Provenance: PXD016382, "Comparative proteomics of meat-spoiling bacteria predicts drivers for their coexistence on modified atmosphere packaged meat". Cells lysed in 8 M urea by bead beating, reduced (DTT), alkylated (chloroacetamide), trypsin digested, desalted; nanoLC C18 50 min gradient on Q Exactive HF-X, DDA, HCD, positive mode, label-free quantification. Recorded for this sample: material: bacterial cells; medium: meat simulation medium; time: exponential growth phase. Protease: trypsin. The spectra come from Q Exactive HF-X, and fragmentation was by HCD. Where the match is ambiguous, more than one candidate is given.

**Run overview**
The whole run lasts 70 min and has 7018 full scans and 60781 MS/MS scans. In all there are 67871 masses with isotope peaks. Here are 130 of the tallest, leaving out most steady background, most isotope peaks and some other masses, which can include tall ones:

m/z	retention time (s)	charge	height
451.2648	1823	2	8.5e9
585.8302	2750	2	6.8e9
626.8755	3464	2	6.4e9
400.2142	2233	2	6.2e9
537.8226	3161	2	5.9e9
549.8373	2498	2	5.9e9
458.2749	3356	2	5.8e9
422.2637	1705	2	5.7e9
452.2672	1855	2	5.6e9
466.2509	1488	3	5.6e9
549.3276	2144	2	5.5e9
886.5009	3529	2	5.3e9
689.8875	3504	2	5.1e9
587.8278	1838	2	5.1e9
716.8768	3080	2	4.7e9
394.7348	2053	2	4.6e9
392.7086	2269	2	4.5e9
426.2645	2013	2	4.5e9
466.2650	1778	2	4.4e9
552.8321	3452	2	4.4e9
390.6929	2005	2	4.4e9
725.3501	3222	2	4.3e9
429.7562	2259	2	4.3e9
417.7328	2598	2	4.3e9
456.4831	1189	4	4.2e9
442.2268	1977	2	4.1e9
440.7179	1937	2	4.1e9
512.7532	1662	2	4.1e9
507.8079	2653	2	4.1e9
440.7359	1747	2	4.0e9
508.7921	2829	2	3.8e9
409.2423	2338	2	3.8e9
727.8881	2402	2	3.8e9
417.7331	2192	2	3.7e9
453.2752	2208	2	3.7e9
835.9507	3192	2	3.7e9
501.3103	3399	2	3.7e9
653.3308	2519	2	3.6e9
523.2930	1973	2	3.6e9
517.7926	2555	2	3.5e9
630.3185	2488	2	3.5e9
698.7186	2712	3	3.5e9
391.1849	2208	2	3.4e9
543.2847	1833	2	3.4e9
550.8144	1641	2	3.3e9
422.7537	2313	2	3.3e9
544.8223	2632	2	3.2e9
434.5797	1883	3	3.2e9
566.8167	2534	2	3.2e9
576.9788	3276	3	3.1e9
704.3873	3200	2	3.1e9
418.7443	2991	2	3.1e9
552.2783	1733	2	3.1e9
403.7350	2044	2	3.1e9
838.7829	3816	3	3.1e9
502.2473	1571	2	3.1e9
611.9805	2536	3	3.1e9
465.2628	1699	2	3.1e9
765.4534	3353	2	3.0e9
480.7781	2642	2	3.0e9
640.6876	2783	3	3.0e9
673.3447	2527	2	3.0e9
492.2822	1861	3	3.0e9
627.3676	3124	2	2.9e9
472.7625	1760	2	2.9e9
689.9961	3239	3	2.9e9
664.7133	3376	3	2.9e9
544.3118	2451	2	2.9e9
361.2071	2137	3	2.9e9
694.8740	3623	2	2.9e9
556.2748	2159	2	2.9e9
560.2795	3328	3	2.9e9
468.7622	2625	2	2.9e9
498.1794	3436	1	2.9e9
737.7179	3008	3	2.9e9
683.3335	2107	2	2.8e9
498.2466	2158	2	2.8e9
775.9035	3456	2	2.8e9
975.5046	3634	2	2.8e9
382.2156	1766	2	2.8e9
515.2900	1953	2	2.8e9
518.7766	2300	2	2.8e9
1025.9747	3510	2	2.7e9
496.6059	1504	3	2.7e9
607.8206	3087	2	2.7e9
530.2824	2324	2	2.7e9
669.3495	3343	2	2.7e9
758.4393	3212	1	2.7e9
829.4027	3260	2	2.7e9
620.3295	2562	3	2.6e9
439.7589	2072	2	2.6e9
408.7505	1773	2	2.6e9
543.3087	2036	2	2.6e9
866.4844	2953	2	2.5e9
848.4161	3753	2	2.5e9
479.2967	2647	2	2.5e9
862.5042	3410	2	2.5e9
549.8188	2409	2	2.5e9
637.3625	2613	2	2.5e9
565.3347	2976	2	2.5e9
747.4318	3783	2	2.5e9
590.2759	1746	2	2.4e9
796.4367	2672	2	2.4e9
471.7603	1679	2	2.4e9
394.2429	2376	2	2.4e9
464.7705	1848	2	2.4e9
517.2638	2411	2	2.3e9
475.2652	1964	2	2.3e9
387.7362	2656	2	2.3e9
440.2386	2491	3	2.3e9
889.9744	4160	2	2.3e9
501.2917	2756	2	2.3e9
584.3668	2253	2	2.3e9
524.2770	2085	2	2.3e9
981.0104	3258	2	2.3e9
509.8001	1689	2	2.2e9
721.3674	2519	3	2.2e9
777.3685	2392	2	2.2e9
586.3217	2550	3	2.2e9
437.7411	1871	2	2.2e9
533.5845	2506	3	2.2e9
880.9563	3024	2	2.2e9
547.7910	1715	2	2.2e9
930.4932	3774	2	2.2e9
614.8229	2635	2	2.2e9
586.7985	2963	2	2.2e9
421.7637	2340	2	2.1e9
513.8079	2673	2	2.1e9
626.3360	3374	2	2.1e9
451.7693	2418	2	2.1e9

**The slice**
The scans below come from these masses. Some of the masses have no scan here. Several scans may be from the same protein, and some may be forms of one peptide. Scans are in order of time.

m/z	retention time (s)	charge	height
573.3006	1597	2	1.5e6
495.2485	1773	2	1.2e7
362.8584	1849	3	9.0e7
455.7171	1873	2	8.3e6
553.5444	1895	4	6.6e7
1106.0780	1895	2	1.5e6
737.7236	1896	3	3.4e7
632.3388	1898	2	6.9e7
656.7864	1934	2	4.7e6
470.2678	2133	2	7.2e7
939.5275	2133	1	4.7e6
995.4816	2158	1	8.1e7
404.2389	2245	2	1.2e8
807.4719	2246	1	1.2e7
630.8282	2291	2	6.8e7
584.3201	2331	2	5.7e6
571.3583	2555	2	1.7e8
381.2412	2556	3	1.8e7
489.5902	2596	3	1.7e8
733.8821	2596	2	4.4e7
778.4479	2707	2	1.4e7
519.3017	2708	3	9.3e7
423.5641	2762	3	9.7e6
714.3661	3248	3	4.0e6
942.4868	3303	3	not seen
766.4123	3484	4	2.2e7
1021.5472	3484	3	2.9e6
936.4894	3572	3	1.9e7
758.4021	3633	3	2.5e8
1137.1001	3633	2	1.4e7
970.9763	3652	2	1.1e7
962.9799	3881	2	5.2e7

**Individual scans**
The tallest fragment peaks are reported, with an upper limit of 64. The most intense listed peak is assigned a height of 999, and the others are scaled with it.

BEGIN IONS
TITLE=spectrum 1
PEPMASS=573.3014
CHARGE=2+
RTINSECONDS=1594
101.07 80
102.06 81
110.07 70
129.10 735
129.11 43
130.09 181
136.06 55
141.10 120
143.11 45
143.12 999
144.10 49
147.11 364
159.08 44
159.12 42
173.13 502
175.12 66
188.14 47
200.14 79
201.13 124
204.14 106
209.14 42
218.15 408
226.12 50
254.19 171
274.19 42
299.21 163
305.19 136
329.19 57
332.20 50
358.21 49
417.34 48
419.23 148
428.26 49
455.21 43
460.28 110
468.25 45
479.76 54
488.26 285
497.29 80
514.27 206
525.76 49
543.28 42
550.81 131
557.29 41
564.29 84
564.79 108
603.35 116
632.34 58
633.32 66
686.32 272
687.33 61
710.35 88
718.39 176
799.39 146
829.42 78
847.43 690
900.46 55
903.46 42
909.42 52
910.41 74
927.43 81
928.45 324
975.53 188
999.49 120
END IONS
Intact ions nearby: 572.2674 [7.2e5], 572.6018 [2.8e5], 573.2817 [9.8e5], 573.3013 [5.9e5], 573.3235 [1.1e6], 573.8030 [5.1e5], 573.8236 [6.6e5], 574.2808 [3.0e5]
Suggested sequence: RIEDGDIEAK (99%)
From: RNA polymerase sigma factor SigA (rpoD, A0AB35G0F0)
Assignments:
mz,ion
129.10,y1-H2O
218.15,y2
147.11,y1
928.45,b8
686.32,b6
514.27,b4
130.09,y1-NH3
201.13,y2-NH3
999.49,b9
460.28,y4
564.79,parent-NH3(2+)
564.29,parent-H2O(2+)
102.06,Imm-E
200.14,y2-H2O
632.34,y6
329.19,y3-H2O
129.11,a1

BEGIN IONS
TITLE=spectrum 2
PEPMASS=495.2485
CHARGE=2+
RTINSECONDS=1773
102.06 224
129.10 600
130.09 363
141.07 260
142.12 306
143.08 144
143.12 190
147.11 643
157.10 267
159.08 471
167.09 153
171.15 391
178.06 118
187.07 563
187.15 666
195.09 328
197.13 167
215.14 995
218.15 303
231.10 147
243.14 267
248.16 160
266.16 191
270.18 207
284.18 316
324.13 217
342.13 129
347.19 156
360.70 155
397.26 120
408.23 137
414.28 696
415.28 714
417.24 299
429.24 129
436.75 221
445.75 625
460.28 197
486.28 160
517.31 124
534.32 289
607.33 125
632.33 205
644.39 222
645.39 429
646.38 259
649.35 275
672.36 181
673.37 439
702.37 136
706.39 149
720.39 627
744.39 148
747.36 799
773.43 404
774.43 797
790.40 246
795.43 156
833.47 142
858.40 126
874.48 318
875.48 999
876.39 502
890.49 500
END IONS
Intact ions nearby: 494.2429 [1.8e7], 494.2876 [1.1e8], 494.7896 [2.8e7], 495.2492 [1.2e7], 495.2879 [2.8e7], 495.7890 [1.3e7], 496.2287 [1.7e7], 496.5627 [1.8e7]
Against scan 1, the neutral mass is about 156.11 Da lighter. The peaks in common include that scan's y1, y2, y4 and y6.
Suggested sequence: IEDGDIEAK (99%)
From: RNA polymerase sigma factor SigA (rpoD, A0AB35G0F0)
Assignments:
mz,ion
215.14,a2
747.36,y7
147.11,y1
129.10,y1-H2O
130.09,y1-NH3
218.15,y2
243.14,b2
102.06,Imm-E
632.33,y6
460.28,y4
347.19,y3
858.40,y8-H2O
Further peaks fit a co-eluting peptide: VGLADHLHK (2+, m/z 495.29): b2 157.10, b3 270.18, y2 284.18, y3 397.26, y4 534.32, y5 649.35, y6 720.39, y7 833.47, y8 890.49

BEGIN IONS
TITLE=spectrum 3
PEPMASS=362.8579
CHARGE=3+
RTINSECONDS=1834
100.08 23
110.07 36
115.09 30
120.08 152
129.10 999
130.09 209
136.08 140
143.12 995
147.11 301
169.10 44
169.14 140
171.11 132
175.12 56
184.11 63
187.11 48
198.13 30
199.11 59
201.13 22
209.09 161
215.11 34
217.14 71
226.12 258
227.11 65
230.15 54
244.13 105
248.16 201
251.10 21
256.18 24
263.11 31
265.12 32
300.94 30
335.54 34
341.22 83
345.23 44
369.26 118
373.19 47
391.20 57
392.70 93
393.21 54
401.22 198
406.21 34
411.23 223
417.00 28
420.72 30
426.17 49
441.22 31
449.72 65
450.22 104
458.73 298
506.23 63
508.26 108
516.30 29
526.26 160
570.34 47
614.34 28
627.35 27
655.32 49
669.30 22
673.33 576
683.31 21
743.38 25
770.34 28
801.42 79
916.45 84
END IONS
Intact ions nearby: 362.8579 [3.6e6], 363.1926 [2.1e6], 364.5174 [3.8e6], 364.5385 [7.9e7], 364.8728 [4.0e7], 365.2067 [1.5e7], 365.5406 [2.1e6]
Suggested sequence: AVDKFDYTK (99%)
From: RNA polymerase sigma factor SigA (rpoD, A0AB35G0F0)
Assignments:
mz,ion
129.10,y1-H2O
143.12,a2
673.33,y5
147.11,y1
458.73,y7(2+)
411.23,y3
130.09,y1-NH3
248.16,y2
401.22,y6(2+)
526.26,y4
120.08,Imm-F
136.08,Imm-Y
171.11,b2
508.26,y8(2+)
244.13,int(DK)
450.22,y7-NH3(2+)
392.70,y6-NH3(2+)
916.45,y7
801.42,y6
449.72,y7-H2O(2+)
506.23,int(DKFD)
199.11,b4-NH3(2+)
391.20,int(DKF)
230.15,y2-H2O
426.17,int(FDY)
655.32,y5-H2O
187.11,int(VD-CO)
215.11,int(VD)
265.12,int(YT)
263.11,int(FD)

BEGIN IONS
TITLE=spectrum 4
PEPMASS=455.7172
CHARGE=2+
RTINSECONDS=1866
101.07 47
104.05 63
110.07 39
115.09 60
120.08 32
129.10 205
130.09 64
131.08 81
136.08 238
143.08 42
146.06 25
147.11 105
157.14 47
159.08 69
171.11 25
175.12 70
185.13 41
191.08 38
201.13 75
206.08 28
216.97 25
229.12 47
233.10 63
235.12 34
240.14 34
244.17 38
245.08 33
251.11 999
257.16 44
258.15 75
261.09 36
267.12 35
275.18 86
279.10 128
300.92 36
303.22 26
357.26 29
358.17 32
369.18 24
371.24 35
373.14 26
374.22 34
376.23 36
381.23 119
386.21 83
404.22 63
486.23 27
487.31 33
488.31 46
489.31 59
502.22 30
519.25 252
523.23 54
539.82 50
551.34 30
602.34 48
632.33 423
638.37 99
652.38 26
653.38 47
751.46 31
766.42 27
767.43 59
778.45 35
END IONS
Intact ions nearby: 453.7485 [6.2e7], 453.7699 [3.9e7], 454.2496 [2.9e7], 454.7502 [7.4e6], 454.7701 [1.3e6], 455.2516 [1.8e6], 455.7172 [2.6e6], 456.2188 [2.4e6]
Suggested sequence: DYLDEQK (99%)
From: RNA polymerase sigma factor SigA (rpoD, A0AB35G0F0)
Assignments:
mz,ion
251.11,a2
632.33,y5
519.25,y4
136.08,Imm-Y
129.10,y1-H2O
279.10,b2
147.11,y1
275.18,y2
386.21,y3-H2O
258.15,y2-NH3
201.13,int(LD-CO)
130.09,y1-NH3
404.22,y3
229.12,int(LD)
101.07,Imm-Q
257.16,y2-H2O
261.09,b2-H2O
245.08,int(DE)
358.17,int(LDE)
502.22,y4-NH3
486.23,int(LDEQ)
373.14,int(DEQ)
Further peaks fit a co-eluting peptide: SALSGIPHK (2+, m/z 455.27): b2 159.08, y3 381.23, y5 551.34, y6 638.37, y7 751.46

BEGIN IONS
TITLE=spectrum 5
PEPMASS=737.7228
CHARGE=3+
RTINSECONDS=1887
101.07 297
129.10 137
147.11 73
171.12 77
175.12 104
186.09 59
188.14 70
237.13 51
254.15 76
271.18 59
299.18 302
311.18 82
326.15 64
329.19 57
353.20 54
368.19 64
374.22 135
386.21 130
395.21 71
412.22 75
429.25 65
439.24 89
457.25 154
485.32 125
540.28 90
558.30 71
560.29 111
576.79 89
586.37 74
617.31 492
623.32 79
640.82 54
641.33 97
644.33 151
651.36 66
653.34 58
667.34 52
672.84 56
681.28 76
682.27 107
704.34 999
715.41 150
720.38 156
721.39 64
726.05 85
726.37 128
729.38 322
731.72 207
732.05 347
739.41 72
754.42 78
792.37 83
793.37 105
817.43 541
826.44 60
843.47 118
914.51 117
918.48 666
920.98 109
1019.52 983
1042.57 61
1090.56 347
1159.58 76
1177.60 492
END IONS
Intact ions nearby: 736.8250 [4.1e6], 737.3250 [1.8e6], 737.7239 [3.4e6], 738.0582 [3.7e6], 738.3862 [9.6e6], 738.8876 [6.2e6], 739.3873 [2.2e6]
Suggested sequence: QNKPSKEELDQAQETPAGIK (90%)
From: RNA polymerase sigma factor SigA (rpoD, A0AB35G0F0)
Assignments:
mz,ion
732.05,parent-NH3(3+)
101.07,a1
731.72,parent-H2O(3+)
715.41,y7
129.10,y1-H2O
485.32,y5
843.47,y8
914.51,y9
920.98,y17(2+)
576.79,b10-NH3(2+)
586.37,y6
147.11,y1
1042.57,y10
826.44,y8-NH3
353.20,b3-H2O
640.82,b11-NH3(2+)

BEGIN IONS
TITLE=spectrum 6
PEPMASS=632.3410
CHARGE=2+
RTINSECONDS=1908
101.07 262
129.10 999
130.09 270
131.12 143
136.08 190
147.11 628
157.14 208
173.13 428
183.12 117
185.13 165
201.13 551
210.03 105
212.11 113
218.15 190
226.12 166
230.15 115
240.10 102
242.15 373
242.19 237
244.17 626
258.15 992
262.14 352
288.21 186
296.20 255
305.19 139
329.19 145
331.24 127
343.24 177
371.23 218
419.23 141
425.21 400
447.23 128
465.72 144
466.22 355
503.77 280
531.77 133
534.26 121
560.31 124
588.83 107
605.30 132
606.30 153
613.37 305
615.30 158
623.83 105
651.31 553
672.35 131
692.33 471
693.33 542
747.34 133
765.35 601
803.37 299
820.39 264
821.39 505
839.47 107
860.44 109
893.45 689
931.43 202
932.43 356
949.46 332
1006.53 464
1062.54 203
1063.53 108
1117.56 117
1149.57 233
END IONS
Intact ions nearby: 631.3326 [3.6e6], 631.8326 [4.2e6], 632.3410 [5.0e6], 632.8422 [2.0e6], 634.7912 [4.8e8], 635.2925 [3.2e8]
Suggested sequence: SGIIKNPEYDK (99%)
From: RNA polymerase sigma factor SigA (rpoD, A0AB35G0F0)
Assignments:
mz,ion
129.10,y1-H2O
258.15,b3
893.45,y7
147.11,y1
765.35,y6
651.31,y5
1006.53,y8
425.21,y3
262.14,y2
613.37,b6
503.77,y8(2+)
130.09,y1-NH3
371.23,b4
136.08,Imm-Y
343.24,a4
747.34,y6-H2O
447.23,y7(2+)
560.31,y9(2+)
1117.56,b10
230.15,a3
839.47,b8
588.83,y10(2+)
623.83,parent-NH3(2+)
Further peaks fit a co-eluting peptide: ISLQQSADNSAK (2+, m/z 631.33): b2 201.13, y2 218.15, y3 305.19, y4 419.23, y5 534.26, y6 605.30, y7 692.33, y8 820.39

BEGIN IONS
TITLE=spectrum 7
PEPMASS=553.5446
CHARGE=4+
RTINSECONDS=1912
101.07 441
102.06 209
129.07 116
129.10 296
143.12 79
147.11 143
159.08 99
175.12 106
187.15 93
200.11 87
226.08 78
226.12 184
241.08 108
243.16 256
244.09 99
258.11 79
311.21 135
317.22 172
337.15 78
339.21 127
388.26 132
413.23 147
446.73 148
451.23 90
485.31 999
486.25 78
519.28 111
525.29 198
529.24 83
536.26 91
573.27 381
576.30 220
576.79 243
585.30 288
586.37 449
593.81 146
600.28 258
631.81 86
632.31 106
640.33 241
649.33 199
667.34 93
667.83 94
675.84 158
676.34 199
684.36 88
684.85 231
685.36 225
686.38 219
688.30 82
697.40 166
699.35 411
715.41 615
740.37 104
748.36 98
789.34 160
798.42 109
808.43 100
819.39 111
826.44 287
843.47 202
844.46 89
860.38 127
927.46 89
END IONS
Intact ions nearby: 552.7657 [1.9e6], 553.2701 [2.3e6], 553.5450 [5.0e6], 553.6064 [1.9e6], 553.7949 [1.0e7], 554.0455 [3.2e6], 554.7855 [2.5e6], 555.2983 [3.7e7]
Same neutral mass as scan 5, at another charge and at about the same time. Shared peaks include scan 5's y1, y5, y6, y7 and y8.
Suggested sequence: QNKPSKEELDQAQETPAGIK (90%)
From: RNA polymerase sigma factor SigA (rpoD, A0AB35G0F0)
Assignments:
mz,ion
485.31,y5
715.41,y7
586.37,y6
101.07,a1
129.10,y1-H2O
585.30,b10(2+)
826.44,y8-NH3
243.16,y5(2+)
576.79,b10-NH3(2+)
640.33,b11-H2O(2+)
684.85,b12(2+)
576.30,b10-H2O(2+)
102.06,Imm-E
843.47,y8
676.34,b12-NH3(2+)
649.33,b11(2+)
226.12,b4-NH3(2+)
317.22,y3
697.40,y7-H2O
675.84,b12-H2O(2+)
413.23,y8-H2O(2+)
147.11,y1
388.26,y4
339.21,int(PAGI)
129.07,int(AG)
632.31,b17(3+)
740.37,b13-NH3(2+)
244.09,int(DQ)
200.11,int(QA)
258.11,int(QE)
226.08,b2-NH3
Further peaks fit a co-eluting peptide: REGADAVVATDPDADR (3+, m/z 553.27): y1 175.12, y5 573.27, b6 600.28, y6 688.30, b7 699.35, y7 789.34, b8 798.42, y8 860.38

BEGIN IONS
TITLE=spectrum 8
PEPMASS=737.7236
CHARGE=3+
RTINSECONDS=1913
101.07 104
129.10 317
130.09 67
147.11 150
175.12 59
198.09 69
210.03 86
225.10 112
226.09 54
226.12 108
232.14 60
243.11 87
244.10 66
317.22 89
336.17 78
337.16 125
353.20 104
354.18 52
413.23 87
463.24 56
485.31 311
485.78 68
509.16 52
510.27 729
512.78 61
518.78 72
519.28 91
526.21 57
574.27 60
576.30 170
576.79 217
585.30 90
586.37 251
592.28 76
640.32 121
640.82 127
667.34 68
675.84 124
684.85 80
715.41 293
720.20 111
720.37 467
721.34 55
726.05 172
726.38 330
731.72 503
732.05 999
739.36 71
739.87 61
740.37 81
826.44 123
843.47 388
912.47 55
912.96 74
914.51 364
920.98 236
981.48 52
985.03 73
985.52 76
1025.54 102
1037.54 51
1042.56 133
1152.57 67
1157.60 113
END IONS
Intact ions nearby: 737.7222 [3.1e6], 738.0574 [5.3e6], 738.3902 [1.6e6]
Same neutral mass as scan 7, at another charge and at about the same time. Recurring here: scan 7's b10(2+), b12(2+), y1, y3, y5, y6, y7 and y8.
Suggested sequence: QNKPSKEELDQAQETPAGIK (99%)
From: RNA polymerase sigma factor SigA (rpoD, A0AB35G0F0)
Assignments:
mz,ion
732.05,parent-NH3(3+)
731.72,parent-H2O(3+)
843.47,y8
914.51,y9
129.10,y1-H2O
485.31,y5
715.41,y7
586.37,y6
920.98,y17(2+)
576.79,b10-NH3(2+)
576.30,b10-H2O(2+)
147.11,y1
1042.56,y10
640.82,b11-NH3(2+)
675.84,b12-H2O(2+)
826.44,y8-NH3
640.32,b11-H2O(2+)
1157.60,y11
225.10,b2-H2O
226.12,b4-NH3(2+)
101.07,a1
353.20,b3-H2O
1025.54,y10-NH3
519.28,b9-NH3(2+)
585.30,b10(2+)
317.22,y3
413.23,y8-H2O(2+)
243.11,b2
740.37,b13-NH3(2+)
684.85,b12(2+)
912.96,y17-NH3(2+) iso1
985.03,y18(2+)
518.78,b9-H2O(2+)
130.09,y1-NH3
1152.57,b10-NH3
244.10,int(DQ)
739.87,b13-H2O(2+)
512.78,y10-H2O(2+)
912.47,y17-NH3(2+)
226.09,b2-NH3
354.18,b3-NH3
1037.54,b9-NH3

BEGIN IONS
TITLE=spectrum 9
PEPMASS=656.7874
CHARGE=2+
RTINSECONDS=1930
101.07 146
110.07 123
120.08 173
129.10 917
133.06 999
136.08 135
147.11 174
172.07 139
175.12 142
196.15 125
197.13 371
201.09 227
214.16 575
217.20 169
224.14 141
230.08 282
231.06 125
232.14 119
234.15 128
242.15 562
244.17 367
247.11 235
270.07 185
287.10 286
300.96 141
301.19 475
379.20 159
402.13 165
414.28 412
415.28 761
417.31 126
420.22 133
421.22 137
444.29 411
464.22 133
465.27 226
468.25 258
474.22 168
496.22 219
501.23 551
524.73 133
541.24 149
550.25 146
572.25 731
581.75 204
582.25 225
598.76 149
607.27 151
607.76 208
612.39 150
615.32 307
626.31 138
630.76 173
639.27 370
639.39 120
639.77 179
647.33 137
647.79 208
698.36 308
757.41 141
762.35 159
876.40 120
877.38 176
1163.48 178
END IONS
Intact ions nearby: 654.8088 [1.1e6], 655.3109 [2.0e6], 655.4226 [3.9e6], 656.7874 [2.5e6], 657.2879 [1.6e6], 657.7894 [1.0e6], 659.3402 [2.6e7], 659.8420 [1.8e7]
Suggested sequence: QLKDFM(ox)DDGNN (90%)
From: RNA polymerase sigma factor SigA (rpoD, A0AB35G0F0)
Assignments:
mz,ion
133.06,y1
214.16,a2
242.15,b2
615.32,b5-NH3
287.10,y3-NH3
230.08,y2-NH3
468.25,b4-NH3
247.11,y2
496.22,b8-H2O(2+)
581.75,b10-H2O(2+)
1163.48,b10-NH3
877.38,b7-NH3
120.08,Imm-F
402.13,y4-NH3
762.35,b6-NH3
101.07,a1
224.14,b2-H2O
524.73,b9-H2O(2+)
876.40,b7-H2O

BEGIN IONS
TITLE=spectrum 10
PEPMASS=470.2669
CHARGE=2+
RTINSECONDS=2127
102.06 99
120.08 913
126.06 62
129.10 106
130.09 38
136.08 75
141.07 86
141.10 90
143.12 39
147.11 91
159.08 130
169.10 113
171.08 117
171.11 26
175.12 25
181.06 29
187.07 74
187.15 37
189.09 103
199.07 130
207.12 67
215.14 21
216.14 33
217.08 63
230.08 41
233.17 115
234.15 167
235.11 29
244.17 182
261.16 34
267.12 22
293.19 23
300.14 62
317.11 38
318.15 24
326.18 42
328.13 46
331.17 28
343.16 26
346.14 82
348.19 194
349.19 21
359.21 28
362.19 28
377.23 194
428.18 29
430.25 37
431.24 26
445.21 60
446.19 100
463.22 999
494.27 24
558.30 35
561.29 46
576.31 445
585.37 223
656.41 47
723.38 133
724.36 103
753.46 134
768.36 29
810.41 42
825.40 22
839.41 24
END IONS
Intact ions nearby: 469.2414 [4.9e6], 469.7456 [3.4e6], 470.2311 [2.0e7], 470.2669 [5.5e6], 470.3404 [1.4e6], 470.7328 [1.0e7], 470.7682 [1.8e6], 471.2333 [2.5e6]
Suggested sequence: GEPAPEVLK (90%)
From: RNA polymerase sigma factor SigA (rpoD, A0AB35G0F0)
Assignments:
mz,ion
585.37,y5
377.23,y7(2+)
753.46,y7
159.08,a2
129.10,y1-H2O
102.06,Imm-E
147.11,y1
187.07,b2
656.41,y6
130.09,y1-NH3
293.19,y5(2+)

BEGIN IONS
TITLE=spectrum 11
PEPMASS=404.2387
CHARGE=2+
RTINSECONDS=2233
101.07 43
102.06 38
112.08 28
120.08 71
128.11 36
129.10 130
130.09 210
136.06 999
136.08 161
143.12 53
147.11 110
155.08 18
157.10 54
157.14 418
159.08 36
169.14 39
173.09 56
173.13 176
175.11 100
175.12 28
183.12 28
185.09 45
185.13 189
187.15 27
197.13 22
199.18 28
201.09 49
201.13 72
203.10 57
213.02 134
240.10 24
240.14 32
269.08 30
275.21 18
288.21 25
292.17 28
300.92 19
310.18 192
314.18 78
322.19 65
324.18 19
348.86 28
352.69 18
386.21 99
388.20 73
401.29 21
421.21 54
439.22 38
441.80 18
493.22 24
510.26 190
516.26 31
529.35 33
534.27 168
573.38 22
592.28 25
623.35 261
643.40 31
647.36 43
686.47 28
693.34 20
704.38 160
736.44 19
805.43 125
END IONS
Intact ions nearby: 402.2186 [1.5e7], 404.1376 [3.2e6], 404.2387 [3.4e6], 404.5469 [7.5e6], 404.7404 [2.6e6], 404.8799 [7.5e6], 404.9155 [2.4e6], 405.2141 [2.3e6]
Suggested sequence: ALIAEYK (99%)
From: RNA polymerase sigma factor SigA (rpoD, A0AB35G0F0)
Assignments:
mz,ion
157.14,a2
623.35,y5
130.09,y1-NH3
310.18,y2
510.26,y4
185.13,b2
136.08,Imm-Y
129.10,y1-H2O
147.11,y1
314.18,int(IAE)
421.21,y3-H2O
102.06,Imm-E
439.22,y3
292.17,y2-H2O
736.44,y6

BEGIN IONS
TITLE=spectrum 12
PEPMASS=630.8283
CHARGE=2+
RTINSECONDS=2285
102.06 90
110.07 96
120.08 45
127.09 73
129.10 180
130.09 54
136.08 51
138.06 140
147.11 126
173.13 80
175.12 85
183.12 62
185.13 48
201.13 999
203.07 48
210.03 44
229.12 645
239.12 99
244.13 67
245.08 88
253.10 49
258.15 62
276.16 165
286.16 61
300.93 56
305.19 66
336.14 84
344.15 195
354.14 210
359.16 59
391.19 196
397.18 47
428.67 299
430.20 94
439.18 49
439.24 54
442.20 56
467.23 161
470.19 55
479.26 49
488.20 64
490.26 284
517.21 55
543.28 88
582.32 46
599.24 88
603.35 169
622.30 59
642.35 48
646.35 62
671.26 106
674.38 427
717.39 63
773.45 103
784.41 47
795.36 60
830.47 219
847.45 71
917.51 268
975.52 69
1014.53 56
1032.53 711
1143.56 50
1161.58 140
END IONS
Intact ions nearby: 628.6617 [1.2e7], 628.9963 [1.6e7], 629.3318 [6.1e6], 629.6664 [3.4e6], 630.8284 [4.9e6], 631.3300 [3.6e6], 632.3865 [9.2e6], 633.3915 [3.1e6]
Suggested sequence: VEDSGVAIVDEK (99%)
From: RNA polymerase sigma factor SigA (rpoD, A0AB35G0F0)
Assignments:
mz,ion
201.13,a2
1032.53,y10
229.12,b2
674.38,y6
490.26,y4
917.51,y9
830.47,y8
391.19,y3
344.15,b3
129.10,y1-H2O
603.35,y5
276.16,y2
1161.58,y11
147.11,y1
773.45,y7
102.06,Imm-E
245.08,int(ED)
244.13,int(SGV)
488.20,b5
258.15,y2-H2O
359.16,int(DSGV)
1014.53,y10-H2O
470.19,b5-H2O
130.09,y1-NH3
1143.56,y11-H2O
203.07,int(DS)
185.13,int(AI)

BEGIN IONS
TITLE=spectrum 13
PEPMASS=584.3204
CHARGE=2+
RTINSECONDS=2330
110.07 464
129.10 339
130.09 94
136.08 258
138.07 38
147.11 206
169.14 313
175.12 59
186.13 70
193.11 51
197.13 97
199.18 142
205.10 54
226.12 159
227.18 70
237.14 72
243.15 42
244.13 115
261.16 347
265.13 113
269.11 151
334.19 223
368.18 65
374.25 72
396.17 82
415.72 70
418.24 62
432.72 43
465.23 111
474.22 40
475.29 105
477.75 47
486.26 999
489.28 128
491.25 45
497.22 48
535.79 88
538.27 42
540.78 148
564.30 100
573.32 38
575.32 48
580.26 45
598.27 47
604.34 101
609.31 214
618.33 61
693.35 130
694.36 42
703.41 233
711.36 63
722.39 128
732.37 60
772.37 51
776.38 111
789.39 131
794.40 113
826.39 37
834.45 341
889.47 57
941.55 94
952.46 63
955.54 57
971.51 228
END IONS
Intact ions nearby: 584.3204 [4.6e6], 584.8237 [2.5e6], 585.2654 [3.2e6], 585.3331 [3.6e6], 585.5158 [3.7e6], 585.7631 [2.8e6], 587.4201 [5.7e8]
Suggested sequence: PVHMVETINK (99%)
From: RNA polymerase sigma factor SigA (rpoD, A0AB35G0F0)
Assignments:
mz,ion
486.26,y8(2+)
110.07,Imm-H
261.16,y2
834.45,y7
129.10,y1-H2O
169.14,a2
703.41,y6
971.51,y8
334.19,b3
147.11,y1
269.11,int(HM)
693.35,b6
244.13,y2-NH3
794.40,b7
776.38,b7-H2O
465.23,b4
475.29,y4
604.34,y5
564.30,b5
197.13,b2
130.09,y1-NH3
535.79,y9(2+)
374.25,y3
237.14,int(VH)
368.18,int(VHM)
889.47,b8-H2O
575.32,parent-H2O(2+)
497.22,int(HMVE)
477.75,y8-NH3(2+)
243.15,y2-H2O

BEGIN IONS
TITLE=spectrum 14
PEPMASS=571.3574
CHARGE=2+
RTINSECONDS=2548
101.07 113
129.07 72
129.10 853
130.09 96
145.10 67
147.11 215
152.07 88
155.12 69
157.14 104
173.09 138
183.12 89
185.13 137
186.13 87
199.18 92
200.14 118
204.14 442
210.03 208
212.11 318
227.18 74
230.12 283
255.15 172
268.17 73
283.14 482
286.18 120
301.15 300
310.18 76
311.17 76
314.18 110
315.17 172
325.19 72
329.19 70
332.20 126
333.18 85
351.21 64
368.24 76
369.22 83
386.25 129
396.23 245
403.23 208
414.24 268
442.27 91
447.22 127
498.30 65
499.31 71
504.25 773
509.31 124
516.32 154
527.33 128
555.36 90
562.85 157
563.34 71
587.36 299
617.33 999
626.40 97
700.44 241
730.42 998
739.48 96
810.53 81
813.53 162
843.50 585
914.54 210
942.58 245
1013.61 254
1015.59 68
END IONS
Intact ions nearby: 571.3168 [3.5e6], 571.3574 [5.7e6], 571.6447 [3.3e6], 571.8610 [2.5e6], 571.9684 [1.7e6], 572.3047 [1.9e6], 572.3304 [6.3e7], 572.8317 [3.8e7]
Suggested sequence: KAELLALAQGK (99%)
From: RNA polymerase sigma factor SigA (rpoD, A0AB35G0F0)
Assignments:
mz,ion
129.10,y1-H2O
204.14,y2
587.36,y6
1013.61,y10
942.58,y9
700.44,y7
147.11,y1
403.23,y4
315.17,y3-NH3
813.53,y8
562.85,parent-NH3(2+)
516.32,y5
332.20,y3
200.14,b2
101.07,Imm-Q
626.40,b6
739.48,b7
130.09,y1-NH3
442.27,b4
555.36,b5
183.12,b2-NH3
186.13,y2-H2O
810.53,b8
311.17,b3-H2O
329.19,b3
498.30,b10(2+)

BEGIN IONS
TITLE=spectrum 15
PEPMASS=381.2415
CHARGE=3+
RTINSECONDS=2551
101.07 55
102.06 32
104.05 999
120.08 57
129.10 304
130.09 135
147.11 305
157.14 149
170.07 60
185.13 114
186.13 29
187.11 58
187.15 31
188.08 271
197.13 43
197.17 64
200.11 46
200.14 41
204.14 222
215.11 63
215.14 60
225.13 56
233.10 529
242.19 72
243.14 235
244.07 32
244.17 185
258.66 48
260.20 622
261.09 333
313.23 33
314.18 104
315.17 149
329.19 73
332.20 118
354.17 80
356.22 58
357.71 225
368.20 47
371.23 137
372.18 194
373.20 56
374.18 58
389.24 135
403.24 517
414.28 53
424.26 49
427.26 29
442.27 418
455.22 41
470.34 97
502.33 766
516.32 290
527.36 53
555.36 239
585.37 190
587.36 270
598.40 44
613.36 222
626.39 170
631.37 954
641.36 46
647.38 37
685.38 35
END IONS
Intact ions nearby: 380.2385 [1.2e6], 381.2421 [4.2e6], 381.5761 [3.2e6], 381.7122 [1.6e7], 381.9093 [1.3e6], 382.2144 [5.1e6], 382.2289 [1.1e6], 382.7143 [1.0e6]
The same neutral mass as scan 14, in a different charge state and at about the same time. Shared peaks include scan 14's b5, b6, y1, y2, y3, y4, y5 and y6.
Suggested sequence: KAELLALAQGK (99%)
From: RNA polymerase sigma factor SigA (rpoD, A0AB35G0F0)
Assignments:
mz,ion
403.24,y4
442.27,b4
147.11,y1
129.10,y1-H2O
516.32,y5
587.36,y6
555.36,b5
204.14,y2
626.39,b6
315.17,y3-NH3
130.09,y1-NH3
332.20,y3
329.19,b3
356.22,int(ELL)
187.11,y2-NH3
101.07,Imm-Q
414.28,a4
527.36,a5
424.26,b4-H2O
258.66,y5(2+)
598.40,a6
200.14,b2
102.06,Imm-E
427.26,int(AELL)
186.13,y2-H2O

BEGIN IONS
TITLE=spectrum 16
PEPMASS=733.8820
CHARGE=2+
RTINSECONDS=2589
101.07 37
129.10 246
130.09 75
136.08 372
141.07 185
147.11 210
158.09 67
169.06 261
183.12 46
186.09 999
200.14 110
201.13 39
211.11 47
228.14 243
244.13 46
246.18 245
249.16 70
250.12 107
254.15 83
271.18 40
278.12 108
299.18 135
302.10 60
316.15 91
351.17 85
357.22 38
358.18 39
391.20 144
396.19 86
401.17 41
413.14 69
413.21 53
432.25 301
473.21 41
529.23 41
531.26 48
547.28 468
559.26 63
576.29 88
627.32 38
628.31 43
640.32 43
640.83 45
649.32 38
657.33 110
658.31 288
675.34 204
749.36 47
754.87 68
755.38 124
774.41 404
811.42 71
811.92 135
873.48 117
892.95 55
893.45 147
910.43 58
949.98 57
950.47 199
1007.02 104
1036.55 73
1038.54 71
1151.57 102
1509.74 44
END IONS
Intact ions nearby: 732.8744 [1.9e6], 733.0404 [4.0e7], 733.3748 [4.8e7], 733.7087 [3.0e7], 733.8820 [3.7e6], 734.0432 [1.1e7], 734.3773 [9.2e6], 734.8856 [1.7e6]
Suggested sequence: ISDIKDYLDEQK (90%)
From: RNA polymerase sigma factor SigA (rpoD, A0AB35G0F0)
Assignments:
mz,ion
136.08,Imm-Y
129.10,y1-H2O
147.11,y1
316.15,b3
130.09,y1-NH3
910.43,y7
183.12,b2-H2O
201.13,b2
101.07,Imm-Q

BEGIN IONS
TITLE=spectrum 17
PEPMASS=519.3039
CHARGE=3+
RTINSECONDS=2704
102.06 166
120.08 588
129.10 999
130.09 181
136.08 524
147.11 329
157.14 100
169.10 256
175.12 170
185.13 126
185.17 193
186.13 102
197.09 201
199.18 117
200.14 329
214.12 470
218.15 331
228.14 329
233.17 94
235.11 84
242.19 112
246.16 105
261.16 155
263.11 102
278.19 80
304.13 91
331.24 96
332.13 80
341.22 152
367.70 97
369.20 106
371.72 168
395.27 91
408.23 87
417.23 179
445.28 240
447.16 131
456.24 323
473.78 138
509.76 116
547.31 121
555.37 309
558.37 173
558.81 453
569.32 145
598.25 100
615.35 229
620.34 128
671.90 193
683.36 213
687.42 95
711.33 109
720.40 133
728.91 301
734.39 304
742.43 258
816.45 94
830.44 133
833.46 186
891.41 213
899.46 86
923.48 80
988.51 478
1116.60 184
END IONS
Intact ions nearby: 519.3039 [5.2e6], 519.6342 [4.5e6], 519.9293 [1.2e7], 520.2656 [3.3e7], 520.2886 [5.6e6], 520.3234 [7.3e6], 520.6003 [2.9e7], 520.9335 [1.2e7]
Suggested sequence: VNLLKGDEEINIAK (99%)
From: RNA polymerase sigma factor SigA (rpoD, A0AB35G0F0)
Assignments:
mz,ion
129.10,y1-H2O
988.51,y9
214.12,b2
558.81,y10(2+)
218.15,y2
147.11,y1
200.14,y2-H2O
728.91,y13(2+)
445.28,y4
615.35,y11(2+)
197.09,b2-NH3
1116.60,y10
130.09,y1-NH3
558.37,y5
102.06,Imm-E
341.22,int(NLL)
720.40,y13-NH3(2+)
186.13,a2
331.24,y3
687.42,y6

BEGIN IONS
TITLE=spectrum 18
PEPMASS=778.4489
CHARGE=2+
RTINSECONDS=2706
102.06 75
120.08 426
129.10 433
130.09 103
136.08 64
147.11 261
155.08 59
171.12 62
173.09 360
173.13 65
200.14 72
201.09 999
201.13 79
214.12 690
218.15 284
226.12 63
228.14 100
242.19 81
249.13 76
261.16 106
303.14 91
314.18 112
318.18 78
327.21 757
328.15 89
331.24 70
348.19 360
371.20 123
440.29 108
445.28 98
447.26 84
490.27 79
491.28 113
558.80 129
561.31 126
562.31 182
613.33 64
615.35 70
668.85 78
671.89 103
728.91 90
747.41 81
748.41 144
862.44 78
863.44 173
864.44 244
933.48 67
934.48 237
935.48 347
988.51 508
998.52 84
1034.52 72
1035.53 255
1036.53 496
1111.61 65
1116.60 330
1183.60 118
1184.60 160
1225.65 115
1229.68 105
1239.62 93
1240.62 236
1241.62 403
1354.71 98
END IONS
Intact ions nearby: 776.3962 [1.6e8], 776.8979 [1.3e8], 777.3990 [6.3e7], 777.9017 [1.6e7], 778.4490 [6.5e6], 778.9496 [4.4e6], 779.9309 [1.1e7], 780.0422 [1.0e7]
The same neutral mass as scan 17, in a different charge state and at about the same time. Shared peaks include scan 17's y2, y3, y4, y9, y10, y10(2+), y11(2+) and y13(2+).
Suggested sequence: VNLLKGDEEINIAK (99%)
From: RNA polymerase sigma factor SigA (rpoD, A0AB35G0F0)
Assignments:
mz,ion
327.21,b3
214.12,b2
988.51,y9
129.10,y1-H2O
1116.60,y10
218.15,y2
147.11,y1
558.80,y10(2+)
1225.65,b11
440.29,b4
1229.68,y11
671.89,y12(2+)
130.09,y1-NH3
445.28,y4
728.91,y13(2+)
998.52,b9
201.13,y2-NH3
102.06,Imm-E
200.14,y2-H2O
615.35,y11(2+)
331.24,y3
1111.61,b10
613.33,b11(2+)

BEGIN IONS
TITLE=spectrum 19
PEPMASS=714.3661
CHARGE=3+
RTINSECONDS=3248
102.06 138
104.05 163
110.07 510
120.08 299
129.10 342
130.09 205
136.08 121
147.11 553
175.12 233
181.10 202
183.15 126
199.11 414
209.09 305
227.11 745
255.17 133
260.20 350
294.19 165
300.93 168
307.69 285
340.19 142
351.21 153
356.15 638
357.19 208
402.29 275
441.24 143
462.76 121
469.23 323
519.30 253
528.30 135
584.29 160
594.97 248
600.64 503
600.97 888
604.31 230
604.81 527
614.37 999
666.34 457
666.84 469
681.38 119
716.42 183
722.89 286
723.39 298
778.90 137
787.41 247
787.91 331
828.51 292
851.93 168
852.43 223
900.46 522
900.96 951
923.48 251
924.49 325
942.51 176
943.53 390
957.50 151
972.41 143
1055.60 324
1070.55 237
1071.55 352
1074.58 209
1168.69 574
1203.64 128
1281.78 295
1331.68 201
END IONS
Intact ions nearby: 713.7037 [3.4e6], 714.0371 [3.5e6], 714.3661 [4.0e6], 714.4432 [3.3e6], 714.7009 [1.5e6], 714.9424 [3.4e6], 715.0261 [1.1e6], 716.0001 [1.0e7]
Suggested sequence: EPLPEEIGAEMDLTPDKVR with an M+2 precursor (99%)
From: RNA polymerase sigma factor SigA (rpoD, A0AB35G0F0)
Assignments:
mz,ion
614.37,y5
900.96,y16(2+) iso1
600.97,y16(3+) iso1
227.11,b2
356.15,int(PEE)
900.46,y16(2+)
600.64,y16(3+)
666.84,y12(2+) iso1
666.34,y12(2+)
199.11,a2
943.53,y8
787.91,y14(2+) iso1
469.23,int(LPEE)
209.09,b2-H2O
723.39,y13(2+) iso1
828.51,y7
722.89,y13(2+)
307.69,y5(2+)
402.29,y3
787.41,y14(2+)
175.12,y1
852.43,y15(2+) iso1
1074.58,y9
1331.68,y12
851.93,y15(2+)
104.05,Imm-M
340.19,b3
102.06,a1
778.90,y14-NH3(2+)

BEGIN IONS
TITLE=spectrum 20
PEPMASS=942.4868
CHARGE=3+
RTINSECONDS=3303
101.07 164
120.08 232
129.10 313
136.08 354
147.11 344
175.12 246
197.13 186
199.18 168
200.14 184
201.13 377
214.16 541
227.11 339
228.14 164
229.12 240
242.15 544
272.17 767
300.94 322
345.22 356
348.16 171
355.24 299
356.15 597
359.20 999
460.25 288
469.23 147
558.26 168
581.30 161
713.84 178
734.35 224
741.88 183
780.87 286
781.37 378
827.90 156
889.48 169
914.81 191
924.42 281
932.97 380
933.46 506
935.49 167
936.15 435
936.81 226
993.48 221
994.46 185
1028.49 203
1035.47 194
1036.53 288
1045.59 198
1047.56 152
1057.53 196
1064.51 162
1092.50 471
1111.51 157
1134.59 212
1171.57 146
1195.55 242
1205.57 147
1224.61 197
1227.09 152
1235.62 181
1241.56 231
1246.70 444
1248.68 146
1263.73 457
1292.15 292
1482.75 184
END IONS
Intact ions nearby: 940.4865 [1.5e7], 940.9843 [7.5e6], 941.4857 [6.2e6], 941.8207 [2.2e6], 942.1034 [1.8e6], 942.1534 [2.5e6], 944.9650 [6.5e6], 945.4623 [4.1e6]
Suggested sequence: QLLQDLGREPLPEEIGAEM(ox)DLTPDK with an M+2 precursor (85%)
From: RNA polymerase sigma factor SigA (rpoD, A0AB35G0F0)
Assignments:
mz,ion
359.20,y3
356.15,int(PEE)
242.15,b2
214.16,a2
1092.50,y10
1263.73,b11
1246.70,b11-NH3
936.15,parent-NH3(3+)
781.37,y14(2+) iso1
147.11,y1
129.10,y1-H2O
355.24,b3
460.25,y4
780.87,y14(2+)
1028.49,y18(2+)
1224.61,b22-NH3(2+)
1035.47,y9
101.07,a1
581.30,b5-NH3
1205.57,y11
469.23,int(LPEE)

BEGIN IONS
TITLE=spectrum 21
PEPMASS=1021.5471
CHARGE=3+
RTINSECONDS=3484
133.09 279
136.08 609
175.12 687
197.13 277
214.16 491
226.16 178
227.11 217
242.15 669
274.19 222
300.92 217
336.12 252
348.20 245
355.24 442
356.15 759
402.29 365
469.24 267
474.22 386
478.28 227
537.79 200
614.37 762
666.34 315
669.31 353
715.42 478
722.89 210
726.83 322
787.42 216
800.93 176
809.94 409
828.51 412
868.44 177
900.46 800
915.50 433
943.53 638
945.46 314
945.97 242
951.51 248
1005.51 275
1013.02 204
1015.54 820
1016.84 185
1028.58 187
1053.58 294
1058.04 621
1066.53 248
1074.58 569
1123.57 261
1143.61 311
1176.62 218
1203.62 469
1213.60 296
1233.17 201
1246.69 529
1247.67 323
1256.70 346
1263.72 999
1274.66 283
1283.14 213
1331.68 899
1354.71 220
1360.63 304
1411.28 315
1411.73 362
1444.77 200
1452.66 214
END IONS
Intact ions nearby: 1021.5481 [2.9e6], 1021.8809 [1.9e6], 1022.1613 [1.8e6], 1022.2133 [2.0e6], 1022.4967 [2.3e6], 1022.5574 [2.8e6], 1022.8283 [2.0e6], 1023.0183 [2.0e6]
Suggested sequence: QLLQDLGREPLPEEIGAEMDLTPDKVR (99%)
From: RNA polymerase sigma factor SigA (rpoD, A0AB35G0F0)
Assignments:
mz,ion
1263.72,b11
1331.68,y12
1015.54,parent-H2O(3+)
900.46,y16(2+)
614.37,y5
356.15,int(PEE)
175.12,y1
242.15,b2
943.53,y8
1074.58,y9
1246.69,b11-NH3
214.16,a2
715.42,y6
1203.62,y10
355.24,b3
828.51,y7
809.94,b14(2+)
402.29,y3
666.34,y12(2+)
1053.58,b9
1274.66,y11
469.24,int(LPEE)
274.19,y2
1354.71,y24(2+)
1176.62,y21(2+)
227.11,int(EP)
722.89,y13(2+)
1444.77,y13
537.79,y9(2+)
800.93,b14-H2O(2+)
Further peaks fit a co-eluting peptide: LLNNNLM(ox)FDGSSIEGFVR (2+, m/z 1021.52): y4 478.28, y9 951.51, y10 1066.53, y11 1213.60, y12 1360.63

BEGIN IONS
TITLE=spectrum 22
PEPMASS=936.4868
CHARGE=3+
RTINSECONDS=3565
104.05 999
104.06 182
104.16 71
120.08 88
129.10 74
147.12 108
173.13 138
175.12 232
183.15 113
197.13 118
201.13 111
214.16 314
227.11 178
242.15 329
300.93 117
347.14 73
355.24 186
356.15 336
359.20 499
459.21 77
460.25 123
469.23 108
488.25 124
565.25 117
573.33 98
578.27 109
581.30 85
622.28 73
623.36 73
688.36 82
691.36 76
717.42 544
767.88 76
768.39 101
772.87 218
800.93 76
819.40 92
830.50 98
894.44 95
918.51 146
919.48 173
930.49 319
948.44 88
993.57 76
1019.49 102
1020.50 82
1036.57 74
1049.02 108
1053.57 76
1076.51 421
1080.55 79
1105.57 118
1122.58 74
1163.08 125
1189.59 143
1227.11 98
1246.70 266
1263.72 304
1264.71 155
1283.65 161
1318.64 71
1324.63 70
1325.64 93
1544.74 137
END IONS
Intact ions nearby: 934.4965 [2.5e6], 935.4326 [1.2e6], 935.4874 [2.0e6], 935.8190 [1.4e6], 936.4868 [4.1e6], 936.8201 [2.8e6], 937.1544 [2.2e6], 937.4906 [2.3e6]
Compared with scan 21, this peptide measures about 255.18 Da lighter. Recurring here: that scan's b2, b3, b9 and b11. Shifted by that mass: that scan's y5 to 359.20 (y3 here), y6 to 460.25 (y4 here), y7 to 573.33 (y5 here), y8 to 688.36 (y6 here), y9 to 819.40 (y7 here).
Suggested sequence: QLLQDLGREPLPEEIGAEMDLTPDK (99%)
From: RNA polymerase sigma factor SigA (rpoD, A0AB35G0F0)
Assignments:
mz,ion
104.05,Imm-M
359.20,y3
1076.51,y10
356.15,int(PEE)
242.15,b2
930.49,parent-H2O(3+)
214.16,a2
1263.72,b11
1246.70,b11-NH3
772.87,y14(2+)
355.24,b3
227.11,int(EP)
1283.65,y23(2+)
1189.59,y11
1544.74,y14
1163.08,y21(2+)
460.25,y4
1105.57,y20(2+)
147.12,y1
469.23,int(LPEE)
1049.02,y19(2+)
1019.49,y9
1227.11,y22(2+)
573.33,y5
819.40,y7
948.44,y8
581.30,b5-NH3
688.36,y6
1020.50,y18(2+)
1053.57,b9
800.93,b14-H2O(2+)
129.10,y1-H2O
1036.57,b9-NH3
623.36,b11-H2O(2+)
1318.64,y12

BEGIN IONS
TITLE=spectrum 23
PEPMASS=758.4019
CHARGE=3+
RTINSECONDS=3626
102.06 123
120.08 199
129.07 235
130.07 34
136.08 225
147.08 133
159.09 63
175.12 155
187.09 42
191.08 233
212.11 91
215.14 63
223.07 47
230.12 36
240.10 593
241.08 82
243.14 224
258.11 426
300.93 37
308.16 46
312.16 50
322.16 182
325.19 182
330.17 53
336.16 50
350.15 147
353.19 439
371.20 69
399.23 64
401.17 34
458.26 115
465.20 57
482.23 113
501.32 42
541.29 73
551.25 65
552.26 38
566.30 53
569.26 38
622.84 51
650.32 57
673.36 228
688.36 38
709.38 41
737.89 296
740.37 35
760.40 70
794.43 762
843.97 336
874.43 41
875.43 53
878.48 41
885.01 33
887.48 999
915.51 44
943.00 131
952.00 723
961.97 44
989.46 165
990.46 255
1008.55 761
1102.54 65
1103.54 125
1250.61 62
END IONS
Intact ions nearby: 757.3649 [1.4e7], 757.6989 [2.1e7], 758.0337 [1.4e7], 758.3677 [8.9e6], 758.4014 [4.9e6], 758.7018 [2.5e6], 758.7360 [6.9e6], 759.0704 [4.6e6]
Suggested sequence: EQLESVLETLTDREENVLR (99%)
From: RNA polymerase sigma factor SigA (rpoD, A0AB35G0F0)
Assignments:
mz,ion
887.48,y15(2+)
794.43,y13(2+)
1008.55,y17(2+)
952.00,y16(2+)
240.10,b2-H2O
353.19,b3-H2O
258.11,b2
843.97,y14(2+)
737.89,y12(2+)
673.36,y11(2+)
243.14,int(LE)
175.12,y1
943.00,y16-H2O(2+)
102.06,a1
458.26,y7(2+)
482.23,b4-H2O
371.20,b3
215.14,int(TL)
330.17,int(LES)
566.30,y9(2+)
622.84,y10(2+)
312.16,int(LES-H2O)
915.51,y7
501.32,y4
878.48,y15-H2O(2+)
569.26,b5-H2O
230.12,a2

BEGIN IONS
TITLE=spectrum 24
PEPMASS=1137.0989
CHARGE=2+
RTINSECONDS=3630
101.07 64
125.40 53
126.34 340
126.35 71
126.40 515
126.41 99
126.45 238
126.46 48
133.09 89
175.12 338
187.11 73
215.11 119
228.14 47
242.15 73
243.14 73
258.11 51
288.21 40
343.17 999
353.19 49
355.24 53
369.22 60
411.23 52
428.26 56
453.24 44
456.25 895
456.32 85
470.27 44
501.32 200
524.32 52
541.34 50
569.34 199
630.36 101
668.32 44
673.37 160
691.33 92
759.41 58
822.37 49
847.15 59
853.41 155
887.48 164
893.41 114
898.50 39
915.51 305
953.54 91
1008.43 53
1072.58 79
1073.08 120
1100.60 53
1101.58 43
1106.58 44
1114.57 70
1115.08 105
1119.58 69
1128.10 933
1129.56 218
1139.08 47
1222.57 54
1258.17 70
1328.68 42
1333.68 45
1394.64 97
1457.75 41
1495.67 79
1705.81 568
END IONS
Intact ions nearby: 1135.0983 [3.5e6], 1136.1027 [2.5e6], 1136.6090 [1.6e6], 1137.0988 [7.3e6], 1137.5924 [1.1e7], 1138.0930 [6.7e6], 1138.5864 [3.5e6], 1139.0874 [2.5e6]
The same neutral mass as scan 23, in a different charge state and at about the same time. The peaks in common include that scan's b2, y1, y4, y7, y11(2+) and y15(2+).
Suggested sequence: EQLESVLETLTDREENVLR (99%)
From: RNA polymerase sigma factor SigA (rpoD, A0AB35G0F0)
Assignments:
mz,ion
1128.10,parent-H2O(2+)
175.12,y1
915.51,y7
501.32,y4
887.48,y15(2+)
673.37,y11(2+)
630.36,y5
1072.58,y18(2+)
1114.57,y9-NH3
101.07,Imm-Q
759.41,y6
258.11,b2
353.19,b3-H2O
1457.75,y12-NH3
288.21,y2
Further peaks fit a co-eluting peptide: DVQLLPLTGDTLDAMGGTEAEK (2+, m/z 1137.58): b2 215.11, b3 343.17, b4 456.25, b5 569.34, y7 691.33, y9 893.41, y15 1495.67, y17 1705.81

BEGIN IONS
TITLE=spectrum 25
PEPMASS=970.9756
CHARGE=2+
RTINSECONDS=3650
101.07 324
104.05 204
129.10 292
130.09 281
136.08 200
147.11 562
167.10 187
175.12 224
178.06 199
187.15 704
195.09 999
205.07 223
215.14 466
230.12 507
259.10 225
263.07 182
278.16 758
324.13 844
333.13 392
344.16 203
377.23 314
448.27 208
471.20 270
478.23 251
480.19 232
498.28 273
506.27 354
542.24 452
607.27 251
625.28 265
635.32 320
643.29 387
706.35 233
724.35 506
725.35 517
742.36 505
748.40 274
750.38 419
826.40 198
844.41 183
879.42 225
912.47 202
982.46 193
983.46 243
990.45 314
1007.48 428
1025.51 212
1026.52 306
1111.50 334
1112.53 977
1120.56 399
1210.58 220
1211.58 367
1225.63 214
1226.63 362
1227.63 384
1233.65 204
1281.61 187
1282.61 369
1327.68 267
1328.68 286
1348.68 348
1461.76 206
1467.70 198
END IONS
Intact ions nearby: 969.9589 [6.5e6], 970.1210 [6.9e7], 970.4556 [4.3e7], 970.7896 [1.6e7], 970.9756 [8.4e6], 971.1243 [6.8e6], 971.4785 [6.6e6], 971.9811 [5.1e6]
Suggested sequence: GM(ox)QFLDLIQEGNMGLMK (90%)
From: RNA polymerase sigma factor SigA (rpoD, A0AB35G0F0)
Assignments:
mz,ion
278.16,y2
147.11,y1
1007.48,y9
1120.56,y10
333.13,b3
1348.68,y12
101.07,Imm-Q
990.45,y9-NH3
129.10,y1-H2O
130.09,y1-NH3
480.19,b4
879.42,y8
205.07,b2
448.27,y4
1461.76,y13
1233.65,y11
104.05,Imm-M
Further peaks fit a co-eluting peptide: TLEEGQAVEFEVETSDR (2+, m/z 969.95): y1 175.12, b2 215.14, y4 478.23, y5 607.27, y6 706.35, y8 982.46, y9 1111.50, y10 1210.58, y11 1281.61

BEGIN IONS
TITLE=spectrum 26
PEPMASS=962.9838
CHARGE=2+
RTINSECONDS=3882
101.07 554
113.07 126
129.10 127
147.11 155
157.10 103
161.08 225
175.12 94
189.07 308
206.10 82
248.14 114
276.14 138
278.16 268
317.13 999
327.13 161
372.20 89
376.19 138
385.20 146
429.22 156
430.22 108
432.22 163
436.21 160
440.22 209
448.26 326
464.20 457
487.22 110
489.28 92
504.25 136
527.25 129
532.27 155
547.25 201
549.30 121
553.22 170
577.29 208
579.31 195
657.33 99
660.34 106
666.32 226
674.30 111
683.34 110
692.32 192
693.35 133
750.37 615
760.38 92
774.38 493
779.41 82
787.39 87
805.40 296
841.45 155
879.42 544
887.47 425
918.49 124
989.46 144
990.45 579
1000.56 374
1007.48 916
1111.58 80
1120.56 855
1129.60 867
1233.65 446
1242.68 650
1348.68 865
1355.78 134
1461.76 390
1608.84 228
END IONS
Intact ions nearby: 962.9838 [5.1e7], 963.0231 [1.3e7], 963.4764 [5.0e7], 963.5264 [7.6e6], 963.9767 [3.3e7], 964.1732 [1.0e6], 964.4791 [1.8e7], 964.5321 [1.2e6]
Compared with scan 25, the neutral mass is about 15.98 Da lighter. Shared peaks include that scan's y2, y4, y8, y9, y10, y11, y12 and y13. Shifted by that mass: scan 25's b4 to 464.20.
Suggested sequence: GMQFLDLIQEGNMGLMK (99%)
From: RNA polymerase sigma factor SigA (rpoD, A0AB35G0F0)
Assignments:
mz,ion
317.13,b3
1007.48,y9
1348.68,y12
1120.56,y10
750.37,y7
990.45,y9-NH3
101.07,Imm-Q
879.42,y8
464.20,b4
1233.65,y11
1461.76,y13
448.26,y4
189.07,b2
805.40,b7
278.16,y2
1608.84,y14
161.08,a2
577.29,b5
579.31,y5
692.32,b6
436.21,a4
147.11,y1
989.46,y9-H2O
376.19,int(FLD)
276.14,int(QF)
504.25,int(QFLD)
693.35,y6
129.10,y1-H2O
918.49,b8
248.14,int(QF-CO)
674.30,b6-H2O
489.28,int(FLDL)
787.39,b7-H2O
Further peaks fit a co-eluting peptide: GVSPDNLIELLNLDQER (2+, m/z 963.02): b2 157.10, y1 175.12, y3 432.22, y4 547.25, y5 660.34, b7 683.34, y6 774.38, y7 887.47, y8 1000.56, y9 1129.60, y10 1242.68, y11 1355.78

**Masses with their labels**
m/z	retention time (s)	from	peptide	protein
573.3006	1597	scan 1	RIEDGDIEAK	rpoD
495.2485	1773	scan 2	IEDGDIEAK	rpoD
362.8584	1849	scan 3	AVDKFDYTK	rpoD
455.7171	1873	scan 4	DYLDEQK	rpoD
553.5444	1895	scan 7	QNKPSKEELDQAQETPAGIK	rpoD
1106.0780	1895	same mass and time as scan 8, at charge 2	QNKPSKEELDQAQETPAGIK	rpoD
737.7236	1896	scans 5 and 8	QNKPSKEELDQAQETPAGIK	rpoD
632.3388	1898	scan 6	SGIIKNPEYDK	rpoD
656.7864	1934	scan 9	QLKDFM(ox)DDGNN	rpoD
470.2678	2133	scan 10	GEPAPEVLK	rpoD
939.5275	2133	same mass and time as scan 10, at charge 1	GEPAPEVLK	rpoD
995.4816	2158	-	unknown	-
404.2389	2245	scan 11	ALIAEYK	rpoD
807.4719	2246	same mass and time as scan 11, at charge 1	ALIAEYK	rpoD
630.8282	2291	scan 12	VEDSGVAIVDEK	rpoD
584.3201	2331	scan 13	PVHMVETINK	rpoD
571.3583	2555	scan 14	KAELLALAQGK	rpoD
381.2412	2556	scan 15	KAELLALAQGK	rpoD
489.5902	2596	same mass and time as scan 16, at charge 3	ISDIKDYLDEQK	rpoD
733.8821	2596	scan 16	ISDIKDYLDEQK	rpoD
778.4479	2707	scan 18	VNLLKGDEEINIAK	rpoD
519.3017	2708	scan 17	VNLLKGDEEINIAK	rpoD
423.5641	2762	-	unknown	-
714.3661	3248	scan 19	EPLPEEIGAEMDLTPDKVR with an M+2 precursor	rpoD
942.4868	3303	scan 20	QLLQDLGREPLPEEIGAEM(ox)DLTPDK with an M+2 precursor	rpoD
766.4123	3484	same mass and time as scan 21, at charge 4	QLLQDLGREPLPEEIGAEMDLTPDKVR	rpoD
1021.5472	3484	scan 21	QLLQDLGREPLPEEIGAEMDLTPDKVR	rpoD
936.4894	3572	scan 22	QLLQDLGREPLPEEIGAEMDLTPDK	rpoD
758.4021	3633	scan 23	EQLESVLETLTDREENVLR	rpoD
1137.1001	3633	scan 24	EQLESVLETLTDREENVLR	rpoD
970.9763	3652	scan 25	GM(ox)QFLDLIQEGNMGLMK	rpoD
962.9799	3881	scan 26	GMQFLDLIQEGNMGLMK	rpoD

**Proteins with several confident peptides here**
- Scans 1, 2, 3, 4, 5, 6, 7, 8, 9, 10, 11, 12, 13, 14, 15, 16, 17, 18, 19, 20, 21, 22, 23, 24, 25 and 26: 19 peptides of RNA polymerase sigma factor SigA (rpoD, A0AB35G0F0). These scans cover residues 10-21, 30-40, 60-70, 74-80, 112-132, 135-154, 169-192, 214-239, 269-278, 285-311, 358-376 and 422-432 of its 432 residues.